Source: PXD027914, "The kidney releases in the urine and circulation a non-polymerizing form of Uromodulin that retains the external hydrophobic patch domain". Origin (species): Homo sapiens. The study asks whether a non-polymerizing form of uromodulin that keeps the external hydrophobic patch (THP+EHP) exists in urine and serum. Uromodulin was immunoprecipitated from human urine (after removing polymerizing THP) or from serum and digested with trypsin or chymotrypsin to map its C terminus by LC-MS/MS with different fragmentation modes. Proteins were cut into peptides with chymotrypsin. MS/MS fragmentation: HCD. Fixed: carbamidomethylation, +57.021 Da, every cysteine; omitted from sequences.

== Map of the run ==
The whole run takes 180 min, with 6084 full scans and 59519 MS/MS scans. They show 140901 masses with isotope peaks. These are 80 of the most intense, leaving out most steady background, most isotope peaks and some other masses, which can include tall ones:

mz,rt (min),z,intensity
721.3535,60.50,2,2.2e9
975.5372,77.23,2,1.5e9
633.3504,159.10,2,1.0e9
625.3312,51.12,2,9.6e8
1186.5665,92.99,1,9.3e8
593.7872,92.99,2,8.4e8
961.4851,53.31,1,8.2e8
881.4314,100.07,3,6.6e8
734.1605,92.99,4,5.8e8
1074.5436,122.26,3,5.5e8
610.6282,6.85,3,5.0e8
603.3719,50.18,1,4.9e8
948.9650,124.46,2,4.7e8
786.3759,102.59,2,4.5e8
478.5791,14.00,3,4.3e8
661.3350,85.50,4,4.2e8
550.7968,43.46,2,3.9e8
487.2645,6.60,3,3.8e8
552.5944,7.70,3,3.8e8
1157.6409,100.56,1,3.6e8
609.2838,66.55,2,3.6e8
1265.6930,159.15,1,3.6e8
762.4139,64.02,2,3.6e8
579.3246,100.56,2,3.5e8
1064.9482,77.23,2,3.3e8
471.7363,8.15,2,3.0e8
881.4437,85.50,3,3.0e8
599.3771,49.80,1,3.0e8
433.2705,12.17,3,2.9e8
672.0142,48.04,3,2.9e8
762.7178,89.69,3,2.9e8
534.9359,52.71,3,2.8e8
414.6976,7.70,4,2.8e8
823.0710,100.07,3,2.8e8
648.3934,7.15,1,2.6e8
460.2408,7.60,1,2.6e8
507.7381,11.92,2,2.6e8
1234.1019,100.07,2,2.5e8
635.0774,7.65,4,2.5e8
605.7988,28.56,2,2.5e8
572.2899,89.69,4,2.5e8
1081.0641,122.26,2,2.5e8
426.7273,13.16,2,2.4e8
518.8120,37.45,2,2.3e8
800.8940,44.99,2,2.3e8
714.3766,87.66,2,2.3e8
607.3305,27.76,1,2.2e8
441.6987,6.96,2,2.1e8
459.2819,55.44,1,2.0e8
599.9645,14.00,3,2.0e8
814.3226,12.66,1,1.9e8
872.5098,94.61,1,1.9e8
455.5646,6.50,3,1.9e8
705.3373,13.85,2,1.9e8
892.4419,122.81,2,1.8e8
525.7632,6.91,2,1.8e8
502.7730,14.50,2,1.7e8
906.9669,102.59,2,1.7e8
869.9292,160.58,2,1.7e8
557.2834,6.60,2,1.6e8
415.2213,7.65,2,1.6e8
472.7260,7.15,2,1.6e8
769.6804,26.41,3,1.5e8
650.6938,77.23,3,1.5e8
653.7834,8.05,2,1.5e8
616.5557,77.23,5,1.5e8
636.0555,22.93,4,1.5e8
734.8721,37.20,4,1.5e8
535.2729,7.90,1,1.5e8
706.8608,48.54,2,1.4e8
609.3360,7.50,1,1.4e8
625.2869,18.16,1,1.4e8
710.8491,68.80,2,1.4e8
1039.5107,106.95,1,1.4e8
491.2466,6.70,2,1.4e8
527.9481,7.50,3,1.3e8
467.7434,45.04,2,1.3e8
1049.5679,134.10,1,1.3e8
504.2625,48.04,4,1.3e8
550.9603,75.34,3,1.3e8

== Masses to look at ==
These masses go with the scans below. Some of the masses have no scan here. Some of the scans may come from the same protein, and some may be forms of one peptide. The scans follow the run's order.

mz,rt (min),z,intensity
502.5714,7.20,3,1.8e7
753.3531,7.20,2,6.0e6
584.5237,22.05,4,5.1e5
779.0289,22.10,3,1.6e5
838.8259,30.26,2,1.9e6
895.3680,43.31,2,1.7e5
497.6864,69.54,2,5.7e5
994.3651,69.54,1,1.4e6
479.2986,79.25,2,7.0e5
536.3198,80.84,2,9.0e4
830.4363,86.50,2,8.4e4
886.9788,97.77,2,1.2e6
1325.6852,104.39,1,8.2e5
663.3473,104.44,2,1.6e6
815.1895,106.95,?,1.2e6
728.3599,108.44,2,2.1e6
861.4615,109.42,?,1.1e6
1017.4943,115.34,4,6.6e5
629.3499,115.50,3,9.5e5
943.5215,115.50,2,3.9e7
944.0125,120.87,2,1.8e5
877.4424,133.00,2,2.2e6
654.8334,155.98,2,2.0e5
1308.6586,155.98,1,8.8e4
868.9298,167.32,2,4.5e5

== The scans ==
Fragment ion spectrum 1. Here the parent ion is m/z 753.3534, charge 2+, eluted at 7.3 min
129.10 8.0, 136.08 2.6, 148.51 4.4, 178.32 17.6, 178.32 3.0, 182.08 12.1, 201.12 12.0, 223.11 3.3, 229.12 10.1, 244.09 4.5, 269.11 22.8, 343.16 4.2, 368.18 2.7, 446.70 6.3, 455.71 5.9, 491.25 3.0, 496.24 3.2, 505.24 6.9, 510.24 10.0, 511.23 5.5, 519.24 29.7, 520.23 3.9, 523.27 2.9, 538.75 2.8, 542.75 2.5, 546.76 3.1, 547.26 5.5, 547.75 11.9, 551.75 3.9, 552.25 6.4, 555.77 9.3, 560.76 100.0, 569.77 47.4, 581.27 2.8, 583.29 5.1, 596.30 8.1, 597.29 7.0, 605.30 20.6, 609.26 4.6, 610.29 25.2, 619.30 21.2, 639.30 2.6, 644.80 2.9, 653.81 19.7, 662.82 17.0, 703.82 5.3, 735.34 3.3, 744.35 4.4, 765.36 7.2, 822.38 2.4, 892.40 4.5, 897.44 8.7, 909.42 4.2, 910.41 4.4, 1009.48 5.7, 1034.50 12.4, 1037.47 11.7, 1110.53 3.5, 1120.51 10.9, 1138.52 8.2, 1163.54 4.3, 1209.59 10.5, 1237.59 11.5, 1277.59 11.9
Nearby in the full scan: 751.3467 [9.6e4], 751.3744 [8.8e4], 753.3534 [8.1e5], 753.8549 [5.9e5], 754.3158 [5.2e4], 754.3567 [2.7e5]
Proposed sequence: VENEHRGSQTVSY (firm, 99%)
Source protein: IgGFc-binding protein (FCGBP, Q9Y6R7)
Explained peaks: 560.76 is b10-H2O²⁺, 569.77 is b10²⁺, 519.24 is b9²⁺, 610.29 is b11-H2O²⁺, 269.11 is y2, 619.30 is b11²⁺, 653.81 is b12-H2O²⁺, 662.82 is b12²⁺, 1034.50 is y9, 182.08 is y1, 201.12 is a2, 1277.59 is y11, 1037.47 is b9, 1237.59 is b11, 1120.51 is b10-H2O, 1209.59 is a11, 229.12 is b2, 510.24 is b9-H2O²⁺, 897.44 is y8, 1138.52 is b10, 765.36 is b6, 597.29 is y5, 1009.48 is a9, 703.82 is y12²⁺, 609.26 is b5, 244.09 is internal EN, 744.35 is precursor-H2O²⁺, 910.41 is b8 iso1, 1163.54 is y10, 909.42 is b8, 343.16 is b3, 1110.53 is a10, 581.27 is a5, 368.18 is y3, 639.30 is y11²⁺, 136.08 is imm Y, 822.38 is b7

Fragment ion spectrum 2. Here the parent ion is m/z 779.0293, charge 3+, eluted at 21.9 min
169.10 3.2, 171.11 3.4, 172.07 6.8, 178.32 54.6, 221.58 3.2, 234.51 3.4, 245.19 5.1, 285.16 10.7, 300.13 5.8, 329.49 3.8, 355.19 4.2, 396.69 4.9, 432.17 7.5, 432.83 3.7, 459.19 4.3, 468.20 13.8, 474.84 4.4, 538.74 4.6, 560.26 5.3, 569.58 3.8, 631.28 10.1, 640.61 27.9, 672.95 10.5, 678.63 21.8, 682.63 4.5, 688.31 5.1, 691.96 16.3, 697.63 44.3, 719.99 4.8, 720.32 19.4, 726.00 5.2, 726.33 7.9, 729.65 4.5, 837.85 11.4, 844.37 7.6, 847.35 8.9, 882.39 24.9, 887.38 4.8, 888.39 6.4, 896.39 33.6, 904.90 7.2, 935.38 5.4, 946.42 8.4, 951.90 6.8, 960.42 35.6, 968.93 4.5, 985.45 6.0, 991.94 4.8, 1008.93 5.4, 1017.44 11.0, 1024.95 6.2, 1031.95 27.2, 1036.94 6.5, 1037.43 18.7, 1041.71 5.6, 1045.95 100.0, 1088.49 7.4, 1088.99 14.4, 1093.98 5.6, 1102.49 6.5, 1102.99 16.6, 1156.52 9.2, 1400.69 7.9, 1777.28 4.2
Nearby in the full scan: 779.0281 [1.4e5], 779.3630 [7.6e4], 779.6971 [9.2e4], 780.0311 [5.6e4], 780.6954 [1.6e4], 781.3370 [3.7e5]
Proposed sequence: CRDKQSCPAGERCSVQNGLL (good, 90%)
Source protein: IgGFc-binding protein (FCGBP, Q9Y6R7)
Explained peaks: 1045.95 is b18²⁺, 960.42 is b16²⁺, 896.39 is b15²⁺, 1037.43 is b18-NH3²⁺, 1102.99 is b19²⁺ iso1, 468.20 is b7²⁺, 837.85 is b14-H2O²⁺, 1017.44 is b17²⁺, 285.16 is internal NGL, 1400.69 is y13, 432.17 is b3, 951.90 is b16-NH3²⁺, 1036.94 is b18-H2O²⁺, 1102.49 is b19²⁺, 300.13 is internal QNG, 1093.98 is b19-NH3²⁺, 1008.93 is b17-NH3²⁺, 935.38 is b7, 560.26 is b4, 245.19 is y2, 887.38 is b15-H2O²⁺, 459.19 is b7-H2O²⁺

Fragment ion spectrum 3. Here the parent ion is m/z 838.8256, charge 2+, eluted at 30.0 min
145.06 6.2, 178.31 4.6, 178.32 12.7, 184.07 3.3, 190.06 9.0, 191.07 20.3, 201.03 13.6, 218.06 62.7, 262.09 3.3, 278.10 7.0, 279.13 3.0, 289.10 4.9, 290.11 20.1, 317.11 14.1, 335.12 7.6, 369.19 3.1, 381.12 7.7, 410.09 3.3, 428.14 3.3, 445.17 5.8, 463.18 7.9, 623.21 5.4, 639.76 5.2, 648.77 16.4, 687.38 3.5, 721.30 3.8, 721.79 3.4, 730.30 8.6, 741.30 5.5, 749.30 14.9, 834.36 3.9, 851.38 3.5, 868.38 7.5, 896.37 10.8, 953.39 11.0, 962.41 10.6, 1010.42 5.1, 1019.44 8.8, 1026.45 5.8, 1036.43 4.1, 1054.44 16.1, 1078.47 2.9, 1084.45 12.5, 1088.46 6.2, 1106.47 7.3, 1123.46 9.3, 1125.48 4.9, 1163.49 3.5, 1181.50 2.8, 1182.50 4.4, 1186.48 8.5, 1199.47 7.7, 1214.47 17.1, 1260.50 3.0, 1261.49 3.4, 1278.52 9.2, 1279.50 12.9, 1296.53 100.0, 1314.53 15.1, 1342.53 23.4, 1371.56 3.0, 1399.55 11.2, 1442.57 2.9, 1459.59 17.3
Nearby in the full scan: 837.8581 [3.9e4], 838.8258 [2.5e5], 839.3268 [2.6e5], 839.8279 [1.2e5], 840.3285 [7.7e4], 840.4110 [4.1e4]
Proposed sequence: GCYPDRFGTCQGSGD (firm, 99%)
Source protein: IgGFc-binding protein (FCGBP, Q9Y6R7)
Explained peaks: 1296.53 is y12, 218.06 is b2, 1342.53 is b11, 191.07 is y2, 1459.59 is y13, 1214.47 is b10, 648.77 is y12²⁺, 1054.44 is b9, 1314.53 is a11, 749.30 is b6, 317.11 is y4-H2O, 1279.50 is y12-NH3, 1084.45 is y10, 1399.55 is b12, 953.39 is b8, 896.37 is b7, 1278.52 is y12-H2O, 190.06 is a2, 730.30 is y13²⁺, 1186.48 is a10, 463.18 is y5, 1199.47 is y11, 381.12 is b3, 335.12 is y4, 868.38 is a7, 278.10 is y3, 145.06 is internal GS, 445.17 is y5-H2O, 1026.45 is a9, 623.21 is y6, 639.76 is y12-H2O²⁺, 289.10 is internal CQ, 1036.43 is b9-H2O, 721.30 is y13-H2O²⁺, 721.79 is y13-NH3²⁺, 262.09 is internal TC, 369.19 is internal PDR, 1371.56 is a12, 1442.57 is y13-NH3

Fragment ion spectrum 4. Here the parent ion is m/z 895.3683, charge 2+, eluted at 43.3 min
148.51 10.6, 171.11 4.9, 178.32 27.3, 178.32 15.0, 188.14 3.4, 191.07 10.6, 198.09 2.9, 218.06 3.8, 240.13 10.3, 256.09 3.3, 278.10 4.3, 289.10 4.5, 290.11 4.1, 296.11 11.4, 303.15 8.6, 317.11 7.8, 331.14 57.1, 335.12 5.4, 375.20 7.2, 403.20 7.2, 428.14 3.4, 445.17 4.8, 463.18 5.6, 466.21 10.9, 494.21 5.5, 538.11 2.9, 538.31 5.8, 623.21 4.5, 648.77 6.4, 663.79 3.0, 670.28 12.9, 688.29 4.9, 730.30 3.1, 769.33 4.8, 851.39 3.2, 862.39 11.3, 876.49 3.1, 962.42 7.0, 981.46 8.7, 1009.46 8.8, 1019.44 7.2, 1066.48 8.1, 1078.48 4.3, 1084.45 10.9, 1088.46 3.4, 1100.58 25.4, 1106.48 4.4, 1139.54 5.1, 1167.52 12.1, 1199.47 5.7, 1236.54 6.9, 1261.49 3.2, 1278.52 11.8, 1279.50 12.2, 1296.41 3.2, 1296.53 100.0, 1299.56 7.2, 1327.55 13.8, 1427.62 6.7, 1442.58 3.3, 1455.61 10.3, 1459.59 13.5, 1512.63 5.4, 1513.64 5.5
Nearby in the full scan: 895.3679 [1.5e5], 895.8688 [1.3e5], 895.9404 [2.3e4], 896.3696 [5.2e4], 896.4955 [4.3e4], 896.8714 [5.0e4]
Against scan 3, this peptide measures about 113.09 Da heavier. Recurring here: scan 3's y5, y6, y10, y11, y12, y12²⁺, y13 and y13²⁺. Shifted by that mass: scan 3's b2 to 331.14 (b3 here), b3 to 494.21 (b4 here), b6 to 862.39 (b7 here), b7 to 1009.46 (b8 here), b8 to 1066.48 (b9 here).
Proposed sequence: LGCYPDRFGTCQGSGD (firm, 99%)
Source protein: IgGFc-binding protein (FCGBP, Q9Y6R7)
Explained peaks: 1296.53 is y12, 331.14 is b3, 1327.55 is b11, 1459.59 is y13, 1279.50 is y12-NH3, 1167.52 is b10, 1278.52 is y12-H2O, 862.39 is b7, 1084.45 is y10, 466.21 is a4, 191.07 is y2, 1455.61 is b12, 1009.46 is b8, 981.46 is a8, 303.15 is a3, 1066.48 is b9, 317.11 is y4-H2O, 1299.56 is a11, 1427.62 is a12, 648.77 is y12²⁺, 1199.47 is y11, 463.18 is y5, 1513.64 is b13 iso1, 494.21 is b4, 1512.63 is b13, 335.12 is y4, 1139.54 is a10, 171.11 is b2, 445.17 is y5-H2O, 289.10 is internal CQ, 623.21 is y6, 278.10 is y3, 218.06 is internal GC, 730.30 is y13²⁺

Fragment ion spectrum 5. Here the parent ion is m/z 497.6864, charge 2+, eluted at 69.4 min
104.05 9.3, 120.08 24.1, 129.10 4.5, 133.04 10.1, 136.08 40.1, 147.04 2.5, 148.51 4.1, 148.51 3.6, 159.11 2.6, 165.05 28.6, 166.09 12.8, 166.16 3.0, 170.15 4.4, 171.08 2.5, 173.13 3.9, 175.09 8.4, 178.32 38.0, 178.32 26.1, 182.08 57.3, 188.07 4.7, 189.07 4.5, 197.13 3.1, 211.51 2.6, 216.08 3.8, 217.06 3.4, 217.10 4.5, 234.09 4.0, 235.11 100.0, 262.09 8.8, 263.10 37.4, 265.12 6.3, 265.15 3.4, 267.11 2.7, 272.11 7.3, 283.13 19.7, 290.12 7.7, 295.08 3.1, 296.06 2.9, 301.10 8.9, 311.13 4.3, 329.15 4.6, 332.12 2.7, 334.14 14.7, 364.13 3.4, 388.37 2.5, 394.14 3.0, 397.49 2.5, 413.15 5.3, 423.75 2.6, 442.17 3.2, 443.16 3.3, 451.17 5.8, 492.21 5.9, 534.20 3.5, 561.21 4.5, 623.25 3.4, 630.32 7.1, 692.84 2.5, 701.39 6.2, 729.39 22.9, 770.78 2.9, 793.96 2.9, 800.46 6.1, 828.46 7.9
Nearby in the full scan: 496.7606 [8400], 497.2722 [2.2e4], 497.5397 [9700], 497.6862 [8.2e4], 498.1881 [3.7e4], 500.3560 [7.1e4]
Proposed sequence: DFMGTCTY (firm, 99%)
Source protein: IgGFc-binding protein (FCGBP, Q9Y6R7)
Explained peaks: 235.11 is a2, 182.08 is y1, 136.08 is imm Y, 263.10 is b2, 120.08 is imm F, 283.13 is y2, 133.04 is imm C(cam), 104.05 is imm M, 262.09 is internal TC, 290.12 is internal MGT, 272.11 is internal MGT-H2O, 265.12 is y2-H2O, 451.17 is b4, 189.07 is internal MG, 234.09 is internal TC-CO, 534.20 is b5-H2O, 443.16 is y3, 394.14 is b3

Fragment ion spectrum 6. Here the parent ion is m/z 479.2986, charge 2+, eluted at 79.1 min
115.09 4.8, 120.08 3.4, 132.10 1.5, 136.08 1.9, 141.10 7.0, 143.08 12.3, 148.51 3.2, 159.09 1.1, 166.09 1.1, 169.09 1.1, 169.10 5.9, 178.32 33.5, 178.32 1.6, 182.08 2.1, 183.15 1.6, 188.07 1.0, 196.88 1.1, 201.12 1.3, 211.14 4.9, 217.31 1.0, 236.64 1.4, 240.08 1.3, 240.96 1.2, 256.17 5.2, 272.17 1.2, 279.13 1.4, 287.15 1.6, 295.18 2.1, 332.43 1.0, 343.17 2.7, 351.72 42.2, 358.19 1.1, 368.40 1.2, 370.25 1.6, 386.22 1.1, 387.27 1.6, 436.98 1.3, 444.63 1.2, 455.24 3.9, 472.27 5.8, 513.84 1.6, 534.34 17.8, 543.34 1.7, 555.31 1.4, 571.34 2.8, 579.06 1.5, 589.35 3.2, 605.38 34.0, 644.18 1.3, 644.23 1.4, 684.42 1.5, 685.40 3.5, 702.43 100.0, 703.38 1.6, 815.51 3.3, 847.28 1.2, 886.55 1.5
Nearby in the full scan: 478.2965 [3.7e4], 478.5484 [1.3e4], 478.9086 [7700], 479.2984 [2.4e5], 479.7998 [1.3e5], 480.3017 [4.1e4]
Proposed sequence: AALPAFRVL (firm, 99%)
Source protein: IgGFc-binding protein (FCGBP, Q9Y6R7)
Explained peaks: 702.43 is y6, 351.72 is y6²⁺, 605.38 is y5, 534.34 is y4, 143.08 is b2, 141.10 is internal PA-CO, 169.10 is internal PA, 472.27 is internal PAFR, 256.17 is b3, 211.14 is internal LP, 115.09 is a2, 685.40 is y6-NH3, 120.08 is imm F, 815.51 is y7, 571.34 is internal PAFRV, 387.27 is y3, 183.15 is internal LP-CO, 370.25 is y3-NH3, 132.10 is y1, 886.55 is y8

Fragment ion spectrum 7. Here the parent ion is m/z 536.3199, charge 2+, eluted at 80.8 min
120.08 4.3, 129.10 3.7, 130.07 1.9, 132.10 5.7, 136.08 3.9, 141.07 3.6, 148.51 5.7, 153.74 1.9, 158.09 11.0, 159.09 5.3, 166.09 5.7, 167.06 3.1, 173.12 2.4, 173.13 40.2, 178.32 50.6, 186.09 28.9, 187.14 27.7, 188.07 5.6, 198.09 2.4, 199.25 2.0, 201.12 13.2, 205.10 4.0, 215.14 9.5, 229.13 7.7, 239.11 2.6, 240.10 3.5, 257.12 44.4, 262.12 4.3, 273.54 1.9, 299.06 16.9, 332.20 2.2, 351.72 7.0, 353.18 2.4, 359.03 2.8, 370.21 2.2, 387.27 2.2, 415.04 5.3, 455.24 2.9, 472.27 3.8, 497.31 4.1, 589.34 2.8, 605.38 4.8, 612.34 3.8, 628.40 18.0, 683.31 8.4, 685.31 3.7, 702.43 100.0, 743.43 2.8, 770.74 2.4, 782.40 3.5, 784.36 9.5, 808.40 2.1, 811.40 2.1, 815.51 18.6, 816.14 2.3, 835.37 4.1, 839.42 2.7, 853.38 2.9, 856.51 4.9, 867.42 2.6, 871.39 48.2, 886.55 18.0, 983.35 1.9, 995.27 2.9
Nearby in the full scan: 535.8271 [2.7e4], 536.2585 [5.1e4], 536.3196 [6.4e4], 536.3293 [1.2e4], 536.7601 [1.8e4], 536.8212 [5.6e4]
Compared with scan 6, the neutral mass is about 114.04 Da heavier. The peaks in common include scan 6's y1, y3, y5, y6, y6²⁺, y7 and y8. Moved by the same mass: scan 6's b2 to 257.12 (b3 here), b3 to 370.21 (b4 here).
Proposed sequence: NAALPAFRVL (firm, 99%)
Source protein: IgGFc-binding protein (FCGBP, Q9Y6R7)
Explained peaks: 702.43 is y6, 257.12 is b3, 186.09 is b2, 815.51 is y7, 886.55 is y8, 158.09 is a2, 229.13 is a3, 351.72 is y6²⁺, 132.10 is y1, 605.38 is y5, 120.08 is imm F, 472.27 is internal PAFR, 240.10 is b3-NH3, 239.11 is b3-H2O, 353.18 is b4-NH3, 387.27 is y3, 370.21 is b4

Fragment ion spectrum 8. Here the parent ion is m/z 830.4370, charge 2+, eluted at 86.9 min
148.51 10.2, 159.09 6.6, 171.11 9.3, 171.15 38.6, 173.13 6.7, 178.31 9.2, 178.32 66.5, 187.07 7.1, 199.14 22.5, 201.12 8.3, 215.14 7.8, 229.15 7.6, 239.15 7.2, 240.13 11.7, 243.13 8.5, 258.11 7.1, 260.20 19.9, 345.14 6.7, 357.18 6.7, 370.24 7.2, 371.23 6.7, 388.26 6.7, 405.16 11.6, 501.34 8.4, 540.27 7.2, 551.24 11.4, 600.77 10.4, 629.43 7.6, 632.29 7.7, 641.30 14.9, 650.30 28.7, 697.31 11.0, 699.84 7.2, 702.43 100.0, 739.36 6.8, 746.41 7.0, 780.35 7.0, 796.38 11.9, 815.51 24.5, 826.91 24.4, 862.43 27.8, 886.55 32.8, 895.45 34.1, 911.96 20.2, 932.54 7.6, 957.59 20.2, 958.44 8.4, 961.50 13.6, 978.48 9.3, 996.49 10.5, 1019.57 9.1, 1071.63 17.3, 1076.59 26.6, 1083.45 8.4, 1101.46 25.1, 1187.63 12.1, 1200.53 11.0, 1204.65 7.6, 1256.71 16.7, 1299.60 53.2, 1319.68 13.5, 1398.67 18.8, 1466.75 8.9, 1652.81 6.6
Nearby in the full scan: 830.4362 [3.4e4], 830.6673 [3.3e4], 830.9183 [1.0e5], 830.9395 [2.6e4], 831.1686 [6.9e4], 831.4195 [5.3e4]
Relative to scan 7, the neutral mass is about 588.23 Da heavier. Shared peaks include scan 7's y6, y7 and y8. Moved by the same mass: scan 7's b4 to 958.44 (b10 here).
Proposed sequence: VGSCGQNAALPAFRVL (good, 90%)
Source protein: IgGFc-binding protein (FCGBP, Q9Y6R7)
Explained peaks: 702.43 is y6, 886.55 is y8, 815.51 is y7, 957.59 is y9, 1071.63 is y10, 1256.71 is y12, 958.44 is b10, 370.24 is y3-NH3

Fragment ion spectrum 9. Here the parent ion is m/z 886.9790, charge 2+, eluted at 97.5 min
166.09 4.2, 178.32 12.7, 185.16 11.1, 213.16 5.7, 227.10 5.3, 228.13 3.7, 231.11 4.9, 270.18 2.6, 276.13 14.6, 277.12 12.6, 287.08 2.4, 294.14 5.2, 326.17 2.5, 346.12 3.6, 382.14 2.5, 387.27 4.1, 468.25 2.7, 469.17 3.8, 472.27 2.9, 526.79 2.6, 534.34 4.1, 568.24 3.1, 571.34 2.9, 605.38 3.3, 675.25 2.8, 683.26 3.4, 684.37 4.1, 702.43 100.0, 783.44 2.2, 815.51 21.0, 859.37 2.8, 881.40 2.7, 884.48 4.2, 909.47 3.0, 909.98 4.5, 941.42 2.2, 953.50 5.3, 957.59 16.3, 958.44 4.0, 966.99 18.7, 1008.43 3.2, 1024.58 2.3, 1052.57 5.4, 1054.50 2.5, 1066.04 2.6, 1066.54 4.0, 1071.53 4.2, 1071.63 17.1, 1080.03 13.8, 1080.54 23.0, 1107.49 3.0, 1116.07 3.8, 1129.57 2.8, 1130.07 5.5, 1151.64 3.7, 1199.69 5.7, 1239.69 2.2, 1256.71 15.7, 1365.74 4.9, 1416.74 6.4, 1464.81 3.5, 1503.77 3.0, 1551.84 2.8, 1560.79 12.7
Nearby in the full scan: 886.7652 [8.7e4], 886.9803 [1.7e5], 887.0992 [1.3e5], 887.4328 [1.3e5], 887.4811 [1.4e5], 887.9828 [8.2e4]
Relative to scan 8, the neutral mass is about 113.08 Da heavier. The peaks in common include that scan's y6, y7, y9, y10 and y12. Moved by the same mass: that scan's b10 to 1071.53 (b11 here).
Proposed sequence: LVGSCGQNAALPAFRVL (firm, 99%)
Source protein: IgGFc-binding protein (FCGBP, Q9Y6R7)
Explained peaks: 702.43 is y6, 815.51 is y7, 1071.63 is y10, 957.59 is y9, 1256.71 is y12, 1560.79 is y15, 185.16 is a2, 1416.74 is y13, 1199.69 is y11, 213.16 is b2, 1071.53 is b11, 387.27 is y3, 534.34 is y4, 958.44 is b10, 346.12 is internal CGQ, 605.38 is y5, 1503.77 is y14, 571.34 is internal PAFRV, 472.27 is internal PAFR, 270.18 is b3, 1054.50 is b11-NH3, 941.42 is b10-NH3, 1239.69 is y12-NH3

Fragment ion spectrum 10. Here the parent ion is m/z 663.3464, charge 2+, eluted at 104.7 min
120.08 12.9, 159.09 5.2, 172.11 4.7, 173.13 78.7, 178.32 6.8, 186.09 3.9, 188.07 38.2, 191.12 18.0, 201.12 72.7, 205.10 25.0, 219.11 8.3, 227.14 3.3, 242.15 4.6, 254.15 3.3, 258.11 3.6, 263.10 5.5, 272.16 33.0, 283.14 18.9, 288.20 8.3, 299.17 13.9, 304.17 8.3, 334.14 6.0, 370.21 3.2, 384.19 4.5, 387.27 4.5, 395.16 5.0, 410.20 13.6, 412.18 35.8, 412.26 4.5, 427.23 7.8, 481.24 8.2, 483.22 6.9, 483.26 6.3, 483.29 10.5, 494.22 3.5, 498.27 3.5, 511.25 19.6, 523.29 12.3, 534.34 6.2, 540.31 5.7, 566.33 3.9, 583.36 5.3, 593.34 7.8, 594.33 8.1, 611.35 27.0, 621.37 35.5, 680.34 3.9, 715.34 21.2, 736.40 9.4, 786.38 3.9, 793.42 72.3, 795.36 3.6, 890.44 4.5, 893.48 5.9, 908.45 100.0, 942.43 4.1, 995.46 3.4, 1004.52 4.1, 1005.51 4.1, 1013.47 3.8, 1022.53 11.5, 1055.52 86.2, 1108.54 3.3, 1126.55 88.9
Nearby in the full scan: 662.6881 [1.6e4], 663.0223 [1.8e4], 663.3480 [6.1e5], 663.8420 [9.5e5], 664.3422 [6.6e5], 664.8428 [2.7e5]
Proposed sequence: QGLQLAPGQEVW (firm, 99%)
Source protein: IgGFc-binding protein (FCGBP, Q9Y6R7)
Explained peaks: 611.35 is b6, 205.10 is y1, 715.34 is y6, 299.17 is b3, 410.20 is b4-NH3, 523.29 is b5-NH3, 1022.53 is b10, 304.17 is y2, 594.33 is b6-NH3, 593.34 is b6-H2O, 427.23 is b4, 893.48 is b9, 540.31 is b5, 583.36 is a6, 159.09 is imm W, 1005.51 is b10-NH3, 1004.52 is b10-H2O, 786.38 is y7, 186.09 is b2

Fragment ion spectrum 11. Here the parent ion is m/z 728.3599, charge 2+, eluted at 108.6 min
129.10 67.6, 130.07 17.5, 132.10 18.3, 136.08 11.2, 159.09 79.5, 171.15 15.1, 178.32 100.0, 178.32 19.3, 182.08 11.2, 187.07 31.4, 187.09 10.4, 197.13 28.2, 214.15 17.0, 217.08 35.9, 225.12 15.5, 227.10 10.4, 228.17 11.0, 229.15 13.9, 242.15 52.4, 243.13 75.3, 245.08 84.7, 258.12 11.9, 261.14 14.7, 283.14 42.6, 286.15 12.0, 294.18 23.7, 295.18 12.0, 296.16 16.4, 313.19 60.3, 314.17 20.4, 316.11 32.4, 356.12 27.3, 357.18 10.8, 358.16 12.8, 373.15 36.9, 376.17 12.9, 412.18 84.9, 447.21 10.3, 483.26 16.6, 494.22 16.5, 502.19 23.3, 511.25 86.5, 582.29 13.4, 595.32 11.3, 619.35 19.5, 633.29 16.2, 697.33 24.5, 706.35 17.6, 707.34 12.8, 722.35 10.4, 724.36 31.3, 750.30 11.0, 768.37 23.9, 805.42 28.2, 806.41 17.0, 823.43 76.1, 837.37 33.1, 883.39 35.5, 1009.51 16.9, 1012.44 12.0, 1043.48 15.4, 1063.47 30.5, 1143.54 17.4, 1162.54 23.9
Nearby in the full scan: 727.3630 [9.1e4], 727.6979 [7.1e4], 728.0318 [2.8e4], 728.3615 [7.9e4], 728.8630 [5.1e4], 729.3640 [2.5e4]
Proposed sequence: QLAPGQEVWADEL (firm, 99%)
Source protein: IgGFc-binding protein (FCGBP, Q9Y6R7)
Explained peaks: 511.25 is internal PGQEV, 412.18 is internal PGQE, 159.09 is imm W, 823.43 is b8, 243.13 is y2-H2O, 313.19 is b3, 242.15 is b2, 283.14 is internal PGQ, 373.15 is internal WAD, 316.11 is internal ADE, 724.36 is b7, 805.42 is b8-H2O, 697.33 is internal PGQEVW, 502.19 is internal WADE, 132.10 is y1, 706.35 is b7-H2O, 1143.54 is y10, 214.15 is a2, 806.41 is b8-NH3, 1009.51 is b9, 296.16 is b3-NH3, 633.29 is y5, 225.12 is b2-NH3, 261.14 is y2, 376.17 is y3, 358.16 is y3-H2O, 707.34 is b7-NH3, 295.18 is b3-H2O, 595.32 is b6, 357.18 is internal QEV, 447.21 is y4

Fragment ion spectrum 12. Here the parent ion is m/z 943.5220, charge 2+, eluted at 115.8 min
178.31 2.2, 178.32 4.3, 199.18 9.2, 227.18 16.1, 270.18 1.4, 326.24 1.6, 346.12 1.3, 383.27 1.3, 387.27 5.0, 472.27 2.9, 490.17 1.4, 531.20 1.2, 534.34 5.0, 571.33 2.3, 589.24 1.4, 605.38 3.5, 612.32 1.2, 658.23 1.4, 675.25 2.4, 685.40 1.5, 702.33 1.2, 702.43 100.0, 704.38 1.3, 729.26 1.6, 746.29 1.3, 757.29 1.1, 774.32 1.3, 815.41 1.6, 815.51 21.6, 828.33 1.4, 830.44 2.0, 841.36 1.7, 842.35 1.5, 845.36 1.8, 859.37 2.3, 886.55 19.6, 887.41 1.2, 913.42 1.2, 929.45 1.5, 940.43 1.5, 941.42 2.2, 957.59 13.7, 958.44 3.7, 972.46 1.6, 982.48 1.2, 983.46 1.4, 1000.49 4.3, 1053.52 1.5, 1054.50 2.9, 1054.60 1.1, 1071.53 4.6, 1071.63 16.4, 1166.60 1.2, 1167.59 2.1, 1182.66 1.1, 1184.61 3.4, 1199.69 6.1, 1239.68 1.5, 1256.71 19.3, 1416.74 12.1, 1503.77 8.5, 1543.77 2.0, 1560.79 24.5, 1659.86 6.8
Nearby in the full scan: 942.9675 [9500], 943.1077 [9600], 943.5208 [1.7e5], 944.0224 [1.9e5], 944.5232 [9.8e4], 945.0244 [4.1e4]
Against scan 9, the neutral mass is about 113.09 Da heavier. The peaks in common include scan 9's y7, y9, y10, y11, y12, y13, y14 and y15. Moved by the same mass: scan 9's b2 to 326.24 (b3 here), b3 to 383.27 (b4 here), b10 to 1071.53 (b11 here), b11 to 1184.61 (b12 here).
Proposed sequence: LLVGSCGQNAALPAFRVL (firm, 99%)
Source protein: IgGFc-binding protein (FCGBP, Q9Y6R7)
Explained peaks: 702.43 is y6, 1560.79 is y15, 815.51 is y7, 886.55 is y8, 1256.71 is y12, 1071.63 is y10, 227.18 is b2, 957.59 is y9, 1416.74 is y13, 199.18 is a2, 1503.77 is y14, 1659.86 is y16, 1199.69 is y11, 387.27 is y3, 534.34 is y4, 1071.53 is b11, 1000.49 is b10, 605.38 is y5, 1184.61 is b12, 1054.50 is b11-NH3, 472.27 is internal PAFR, 571.33 is internal PAFRV, 1167.59 is b12-NH3, 830.44 is y16²⁺, 1543.77 is y15-NH3, 326.24 is b3, 815.41 is b8, 1053.52 is b11-H2O, 685.40 is y6-NH3, 929.45 is b9, 1239.68 is y12-NH3, 983.46 is b10-NH3, 270.18 is internal LVG, 346.12 is internal CGQ, 383.27 is b4, 612.32 is b6-H2O, 982.48 is b10-H2O, 1166.60 is b12-H2O, 1054.60 is y10-NH3, 1182.66 is y11-NH3

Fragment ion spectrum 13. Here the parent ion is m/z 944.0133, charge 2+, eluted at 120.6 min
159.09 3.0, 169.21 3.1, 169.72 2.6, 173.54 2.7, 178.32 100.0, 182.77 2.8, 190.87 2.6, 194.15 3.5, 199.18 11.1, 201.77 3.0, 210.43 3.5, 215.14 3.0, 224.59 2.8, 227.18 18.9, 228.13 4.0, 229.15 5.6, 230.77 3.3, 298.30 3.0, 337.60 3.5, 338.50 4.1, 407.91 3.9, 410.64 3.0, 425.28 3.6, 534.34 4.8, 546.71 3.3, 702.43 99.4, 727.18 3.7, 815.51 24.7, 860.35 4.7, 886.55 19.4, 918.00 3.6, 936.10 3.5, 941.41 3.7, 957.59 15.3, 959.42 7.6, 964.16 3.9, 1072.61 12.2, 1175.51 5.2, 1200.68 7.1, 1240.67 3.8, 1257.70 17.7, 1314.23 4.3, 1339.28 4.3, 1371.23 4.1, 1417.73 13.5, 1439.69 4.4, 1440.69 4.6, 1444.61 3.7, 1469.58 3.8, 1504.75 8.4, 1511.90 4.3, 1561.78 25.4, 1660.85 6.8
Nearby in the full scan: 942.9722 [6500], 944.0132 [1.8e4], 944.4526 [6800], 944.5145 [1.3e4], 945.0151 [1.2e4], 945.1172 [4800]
Relative to scan 12, the neutral mass is about 0.98 Da heavier. The peaks in common include scan 12's b2, y4, y6, y7, y8 and y9. Shifted by that mass: scan 12's y10 to 1072.61, y11 to 1200.68, y12 to 1257.70, y13 to 1417.73, y14 to 1504.75.
Proposed sequence: LLVGSCGQN[Deamidated]AALPAFRVL (firm, 98%)
Source protein: IgGFc-binding protein (FCGBP, Q9Y6R7)
Explained peaks: 702.43 is y6, 1561.78 is y15, 815.51 is y7, 886.55 is y8, 227.18 is b2, 1257.70 is y12, 957.59 is y9, 1417.73 is y13, 1072.61 is y10, 199.18 is a2, 1504.75 is y14, 1200.68 is y11, 1660.85 is y16, 534.34 is y4, 1240.67 is y12-NH3

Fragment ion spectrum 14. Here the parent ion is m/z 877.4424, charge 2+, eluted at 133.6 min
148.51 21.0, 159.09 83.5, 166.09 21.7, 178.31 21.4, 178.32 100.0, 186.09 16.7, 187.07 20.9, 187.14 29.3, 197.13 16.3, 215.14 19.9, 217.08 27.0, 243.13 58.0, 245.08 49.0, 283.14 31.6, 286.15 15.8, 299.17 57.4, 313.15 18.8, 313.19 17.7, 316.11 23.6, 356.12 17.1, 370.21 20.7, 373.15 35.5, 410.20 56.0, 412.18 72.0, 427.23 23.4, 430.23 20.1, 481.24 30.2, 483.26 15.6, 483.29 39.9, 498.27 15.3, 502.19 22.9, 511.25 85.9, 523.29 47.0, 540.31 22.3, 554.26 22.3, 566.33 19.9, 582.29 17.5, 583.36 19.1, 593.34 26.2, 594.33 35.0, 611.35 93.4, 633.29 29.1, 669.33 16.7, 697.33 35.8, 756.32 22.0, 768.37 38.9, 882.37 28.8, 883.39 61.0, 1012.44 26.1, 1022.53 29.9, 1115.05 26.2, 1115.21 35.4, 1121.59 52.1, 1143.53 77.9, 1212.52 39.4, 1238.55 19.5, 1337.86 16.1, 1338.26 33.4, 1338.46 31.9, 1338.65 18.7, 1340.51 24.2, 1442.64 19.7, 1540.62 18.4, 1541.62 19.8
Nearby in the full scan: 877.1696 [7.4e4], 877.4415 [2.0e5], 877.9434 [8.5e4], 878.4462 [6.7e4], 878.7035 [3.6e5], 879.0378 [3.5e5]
Relative to scan 11, the neutral mass is about 298.16 Da heavier. The peaks in common include scan 11's y5 and y10. Shifted by that mass: that scan's b2 to 540.31 (b5 here), b3 to 611.35 (b6 here), b7 to 1022.53 (b10 here), b8 to 1121.59 (b11 here).
Proposed sequence: QGLQLAPGQEVWADEL (good, 90%)
Source protein: IgGFc-binding protein (FCGBP, Q9Y6R7)
Explained peaks: 611.35 is b6, 511.25 is internal PGQEV, 159.09 is imm W, 1143.53 is y10, 412.18 is internal PGQE, 243.13 is y2-H2O, 299.17 is b3, 410.20 is b4-NH3, 1121.59 is b11, 523.29 is b5-NH3, 697.33 is internal PGQEVW, 373.15 is internal WAD, 594.33 is b6-NH3, 283.14 is internal PGQ, 1022.53 is b10, 633.29 is y5, 593.34 is b6-H2O, 316.11 is internal ADE, 427.23 is b4, 502.19 is internal WADE, 540.31 is b5, 583.36 is a6, 313.19 is internal QLA, 186.09 is b2

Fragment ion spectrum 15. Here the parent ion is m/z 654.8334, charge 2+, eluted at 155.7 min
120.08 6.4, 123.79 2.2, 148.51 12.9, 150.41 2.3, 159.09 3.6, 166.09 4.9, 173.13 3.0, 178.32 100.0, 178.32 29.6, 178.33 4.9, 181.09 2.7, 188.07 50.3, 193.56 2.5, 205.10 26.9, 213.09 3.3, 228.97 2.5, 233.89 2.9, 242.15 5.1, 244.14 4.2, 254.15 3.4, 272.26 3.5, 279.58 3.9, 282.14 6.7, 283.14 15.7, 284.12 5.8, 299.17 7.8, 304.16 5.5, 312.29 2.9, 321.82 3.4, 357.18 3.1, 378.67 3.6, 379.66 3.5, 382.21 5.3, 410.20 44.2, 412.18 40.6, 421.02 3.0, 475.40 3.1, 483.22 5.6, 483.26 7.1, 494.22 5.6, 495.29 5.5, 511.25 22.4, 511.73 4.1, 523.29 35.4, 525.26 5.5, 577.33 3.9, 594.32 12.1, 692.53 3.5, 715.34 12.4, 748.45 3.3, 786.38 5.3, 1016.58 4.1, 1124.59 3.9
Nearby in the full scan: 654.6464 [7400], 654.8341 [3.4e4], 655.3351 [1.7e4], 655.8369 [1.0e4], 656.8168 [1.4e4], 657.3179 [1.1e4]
Compared with scan 10, the neutral mass is about 17.03 Da lighter. Shared peaks include that scan's y1, y2, y6 and y7. Moved by the same mass: scan 10's b3 to 282.14, b4 to 410.20, b5 to 523.29, b6 to 594.32.
Proposed sequence: [Gln->pyro-Glu]-QGLQLAPGQEVW (firm, 99%)
Source protein: IgGFc-binding protein (FCGBP, Q9Y6R7)
Explained peaks: 410.20 is b4, 412.18 is internal PGQE, 523.29 is b5, 205.10 is y1, 511.25 is internal PGQEV, 283.14 is internal PGQ, 715.34 is y6, 594.32 is b6, 299.17 is internal GLQ, 282.14 is b3, 304.16 is y2, 495.29 is a5, 382.21 is a4, 786.38 is y7, 159.09 is imm W, 254.15 is a3, 357.18 is internal QEV

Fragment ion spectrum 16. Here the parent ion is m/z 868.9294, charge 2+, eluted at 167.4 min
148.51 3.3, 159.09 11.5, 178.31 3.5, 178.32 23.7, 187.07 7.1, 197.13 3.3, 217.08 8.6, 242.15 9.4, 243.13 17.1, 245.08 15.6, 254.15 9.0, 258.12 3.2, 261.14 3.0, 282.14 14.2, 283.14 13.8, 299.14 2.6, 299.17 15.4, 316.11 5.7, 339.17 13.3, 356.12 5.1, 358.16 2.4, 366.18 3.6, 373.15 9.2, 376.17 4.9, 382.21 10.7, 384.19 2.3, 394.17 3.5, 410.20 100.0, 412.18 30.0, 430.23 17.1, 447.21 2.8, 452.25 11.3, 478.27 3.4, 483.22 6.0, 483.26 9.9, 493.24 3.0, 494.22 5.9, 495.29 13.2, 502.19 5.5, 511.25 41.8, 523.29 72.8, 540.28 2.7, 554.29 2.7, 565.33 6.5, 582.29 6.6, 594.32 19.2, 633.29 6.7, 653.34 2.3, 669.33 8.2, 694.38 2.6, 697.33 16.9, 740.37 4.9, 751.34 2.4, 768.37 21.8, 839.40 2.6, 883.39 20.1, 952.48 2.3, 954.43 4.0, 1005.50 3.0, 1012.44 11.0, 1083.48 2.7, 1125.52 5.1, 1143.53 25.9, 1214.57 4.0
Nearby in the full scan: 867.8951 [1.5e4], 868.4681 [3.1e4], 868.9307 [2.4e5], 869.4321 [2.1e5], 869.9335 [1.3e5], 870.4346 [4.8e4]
Compared with scan 14, the neutral mass is about 17.03 Da lighter. Shared peaks include that scan's y5 and y10. Shifted by that mass: that scan's b3 to 282.14, b4 to 410.20, b5 to 523.29, b6 to 594.32, b10 to 1005.50.
Proposed sequence: [Gln->pyro-Glu]-QGLQLAPGQEVWADEL (firm, 99%)
Source protein: IgGFc-binding protein (FCGBP, Q9Y6R7)
Explained peaks: 410.20 is b4, 523.29 is b5, 511.25 is internal PGQEV, 412.18 is internal PGQE, 1143.53 is y10, 594.32 is b6, 243.13 is y2-H2O, 697.33 is internal PGQEVW, 245.08 is internal DE, 299.17 is internal GLQ, 282.14 is b3, 283.14 is internal PGQ, 495.29 is a5, 159.09 is imm W, 382.21 is a4, 242.15 is internal LQ, 373.15 is internal WAD, 254.15 is a3, 217.08 is internal DE-CO, 187.07 is internal AD, 633.29 is y5, 316.11 is internal ADE, 502.19 is internal WADE, 1125.52 is y10-H2O, 376.17 is y3, 1214.57 is y11, 258.12 is internal WA, 1005.50 is b10, 261.14 is y2, 447.21 is y4, 358.16 is y3-H2O

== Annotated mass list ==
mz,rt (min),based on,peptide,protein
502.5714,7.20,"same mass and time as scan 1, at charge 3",VENEHRGSQTVSY,FCGBP
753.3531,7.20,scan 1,VENEHRGSQTVSY,FCGBP
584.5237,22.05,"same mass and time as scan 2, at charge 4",CRDKQSCPAGERCSVQNGLL,FCGBP
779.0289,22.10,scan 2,CRDKQSCPAGERCSVQNGLL,FCGBP
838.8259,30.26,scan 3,GCYPDRFGTCQGSGD,FCGBP
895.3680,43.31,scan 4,LGCYPDRFGTCQGSGD,FCGBP
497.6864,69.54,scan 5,DFMGTCTY,FCGBP
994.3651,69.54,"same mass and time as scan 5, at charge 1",DFMGTCTY,FCGBP
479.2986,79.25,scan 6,AALPAFRVL,FCGBP
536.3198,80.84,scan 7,NAALPAFRVL,FCGBP
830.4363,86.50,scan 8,VGSCGQNAALPAFRVL,FCGBP
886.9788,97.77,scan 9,LVGSCGQNAALPAFRVL,FCGBP
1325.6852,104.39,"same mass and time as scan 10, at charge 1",QGLQLAPGQEVW,FCGBP
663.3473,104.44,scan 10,QGLQLAPGQEVW,FCGBP
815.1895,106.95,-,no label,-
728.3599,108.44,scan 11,QLAPGQEVWADEL,FCGBP
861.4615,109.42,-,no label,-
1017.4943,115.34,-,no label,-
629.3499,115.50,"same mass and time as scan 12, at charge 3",LLVGSCGQNAALPAFRVL,FCGBP
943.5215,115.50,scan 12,LLVGSCGQNAALPAFRVL,FCGBP
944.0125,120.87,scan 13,LLVGSCGQN[Deamidated]AALPAFRVL,FCGBP
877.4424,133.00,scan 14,QGLQLAPGQEVWADEL,FCGBP
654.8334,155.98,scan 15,[Gln->pyro-Glu]-QGLQLAPGQEVW,FCGBP
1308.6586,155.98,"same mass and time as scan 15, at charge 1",[Gln->pyro-Glu]-QGLQLAPGQEVW,FCGBP
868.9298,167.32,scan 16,[Gln->pyro-Glu]-QGLQLAPGQEVWADEL,FCGBP

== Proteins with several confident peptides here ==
- Scans 1, 2, 3, 4, 5, 6, 7, 8, 9, 10, 11, 12, 13, 14, 15 and 16: 13 peptides of IgGFc-binding protein (FCGBP, Q9Y6R7). These scans cover residues 804-819, 835-869 and 881-919 of its 5405 residues.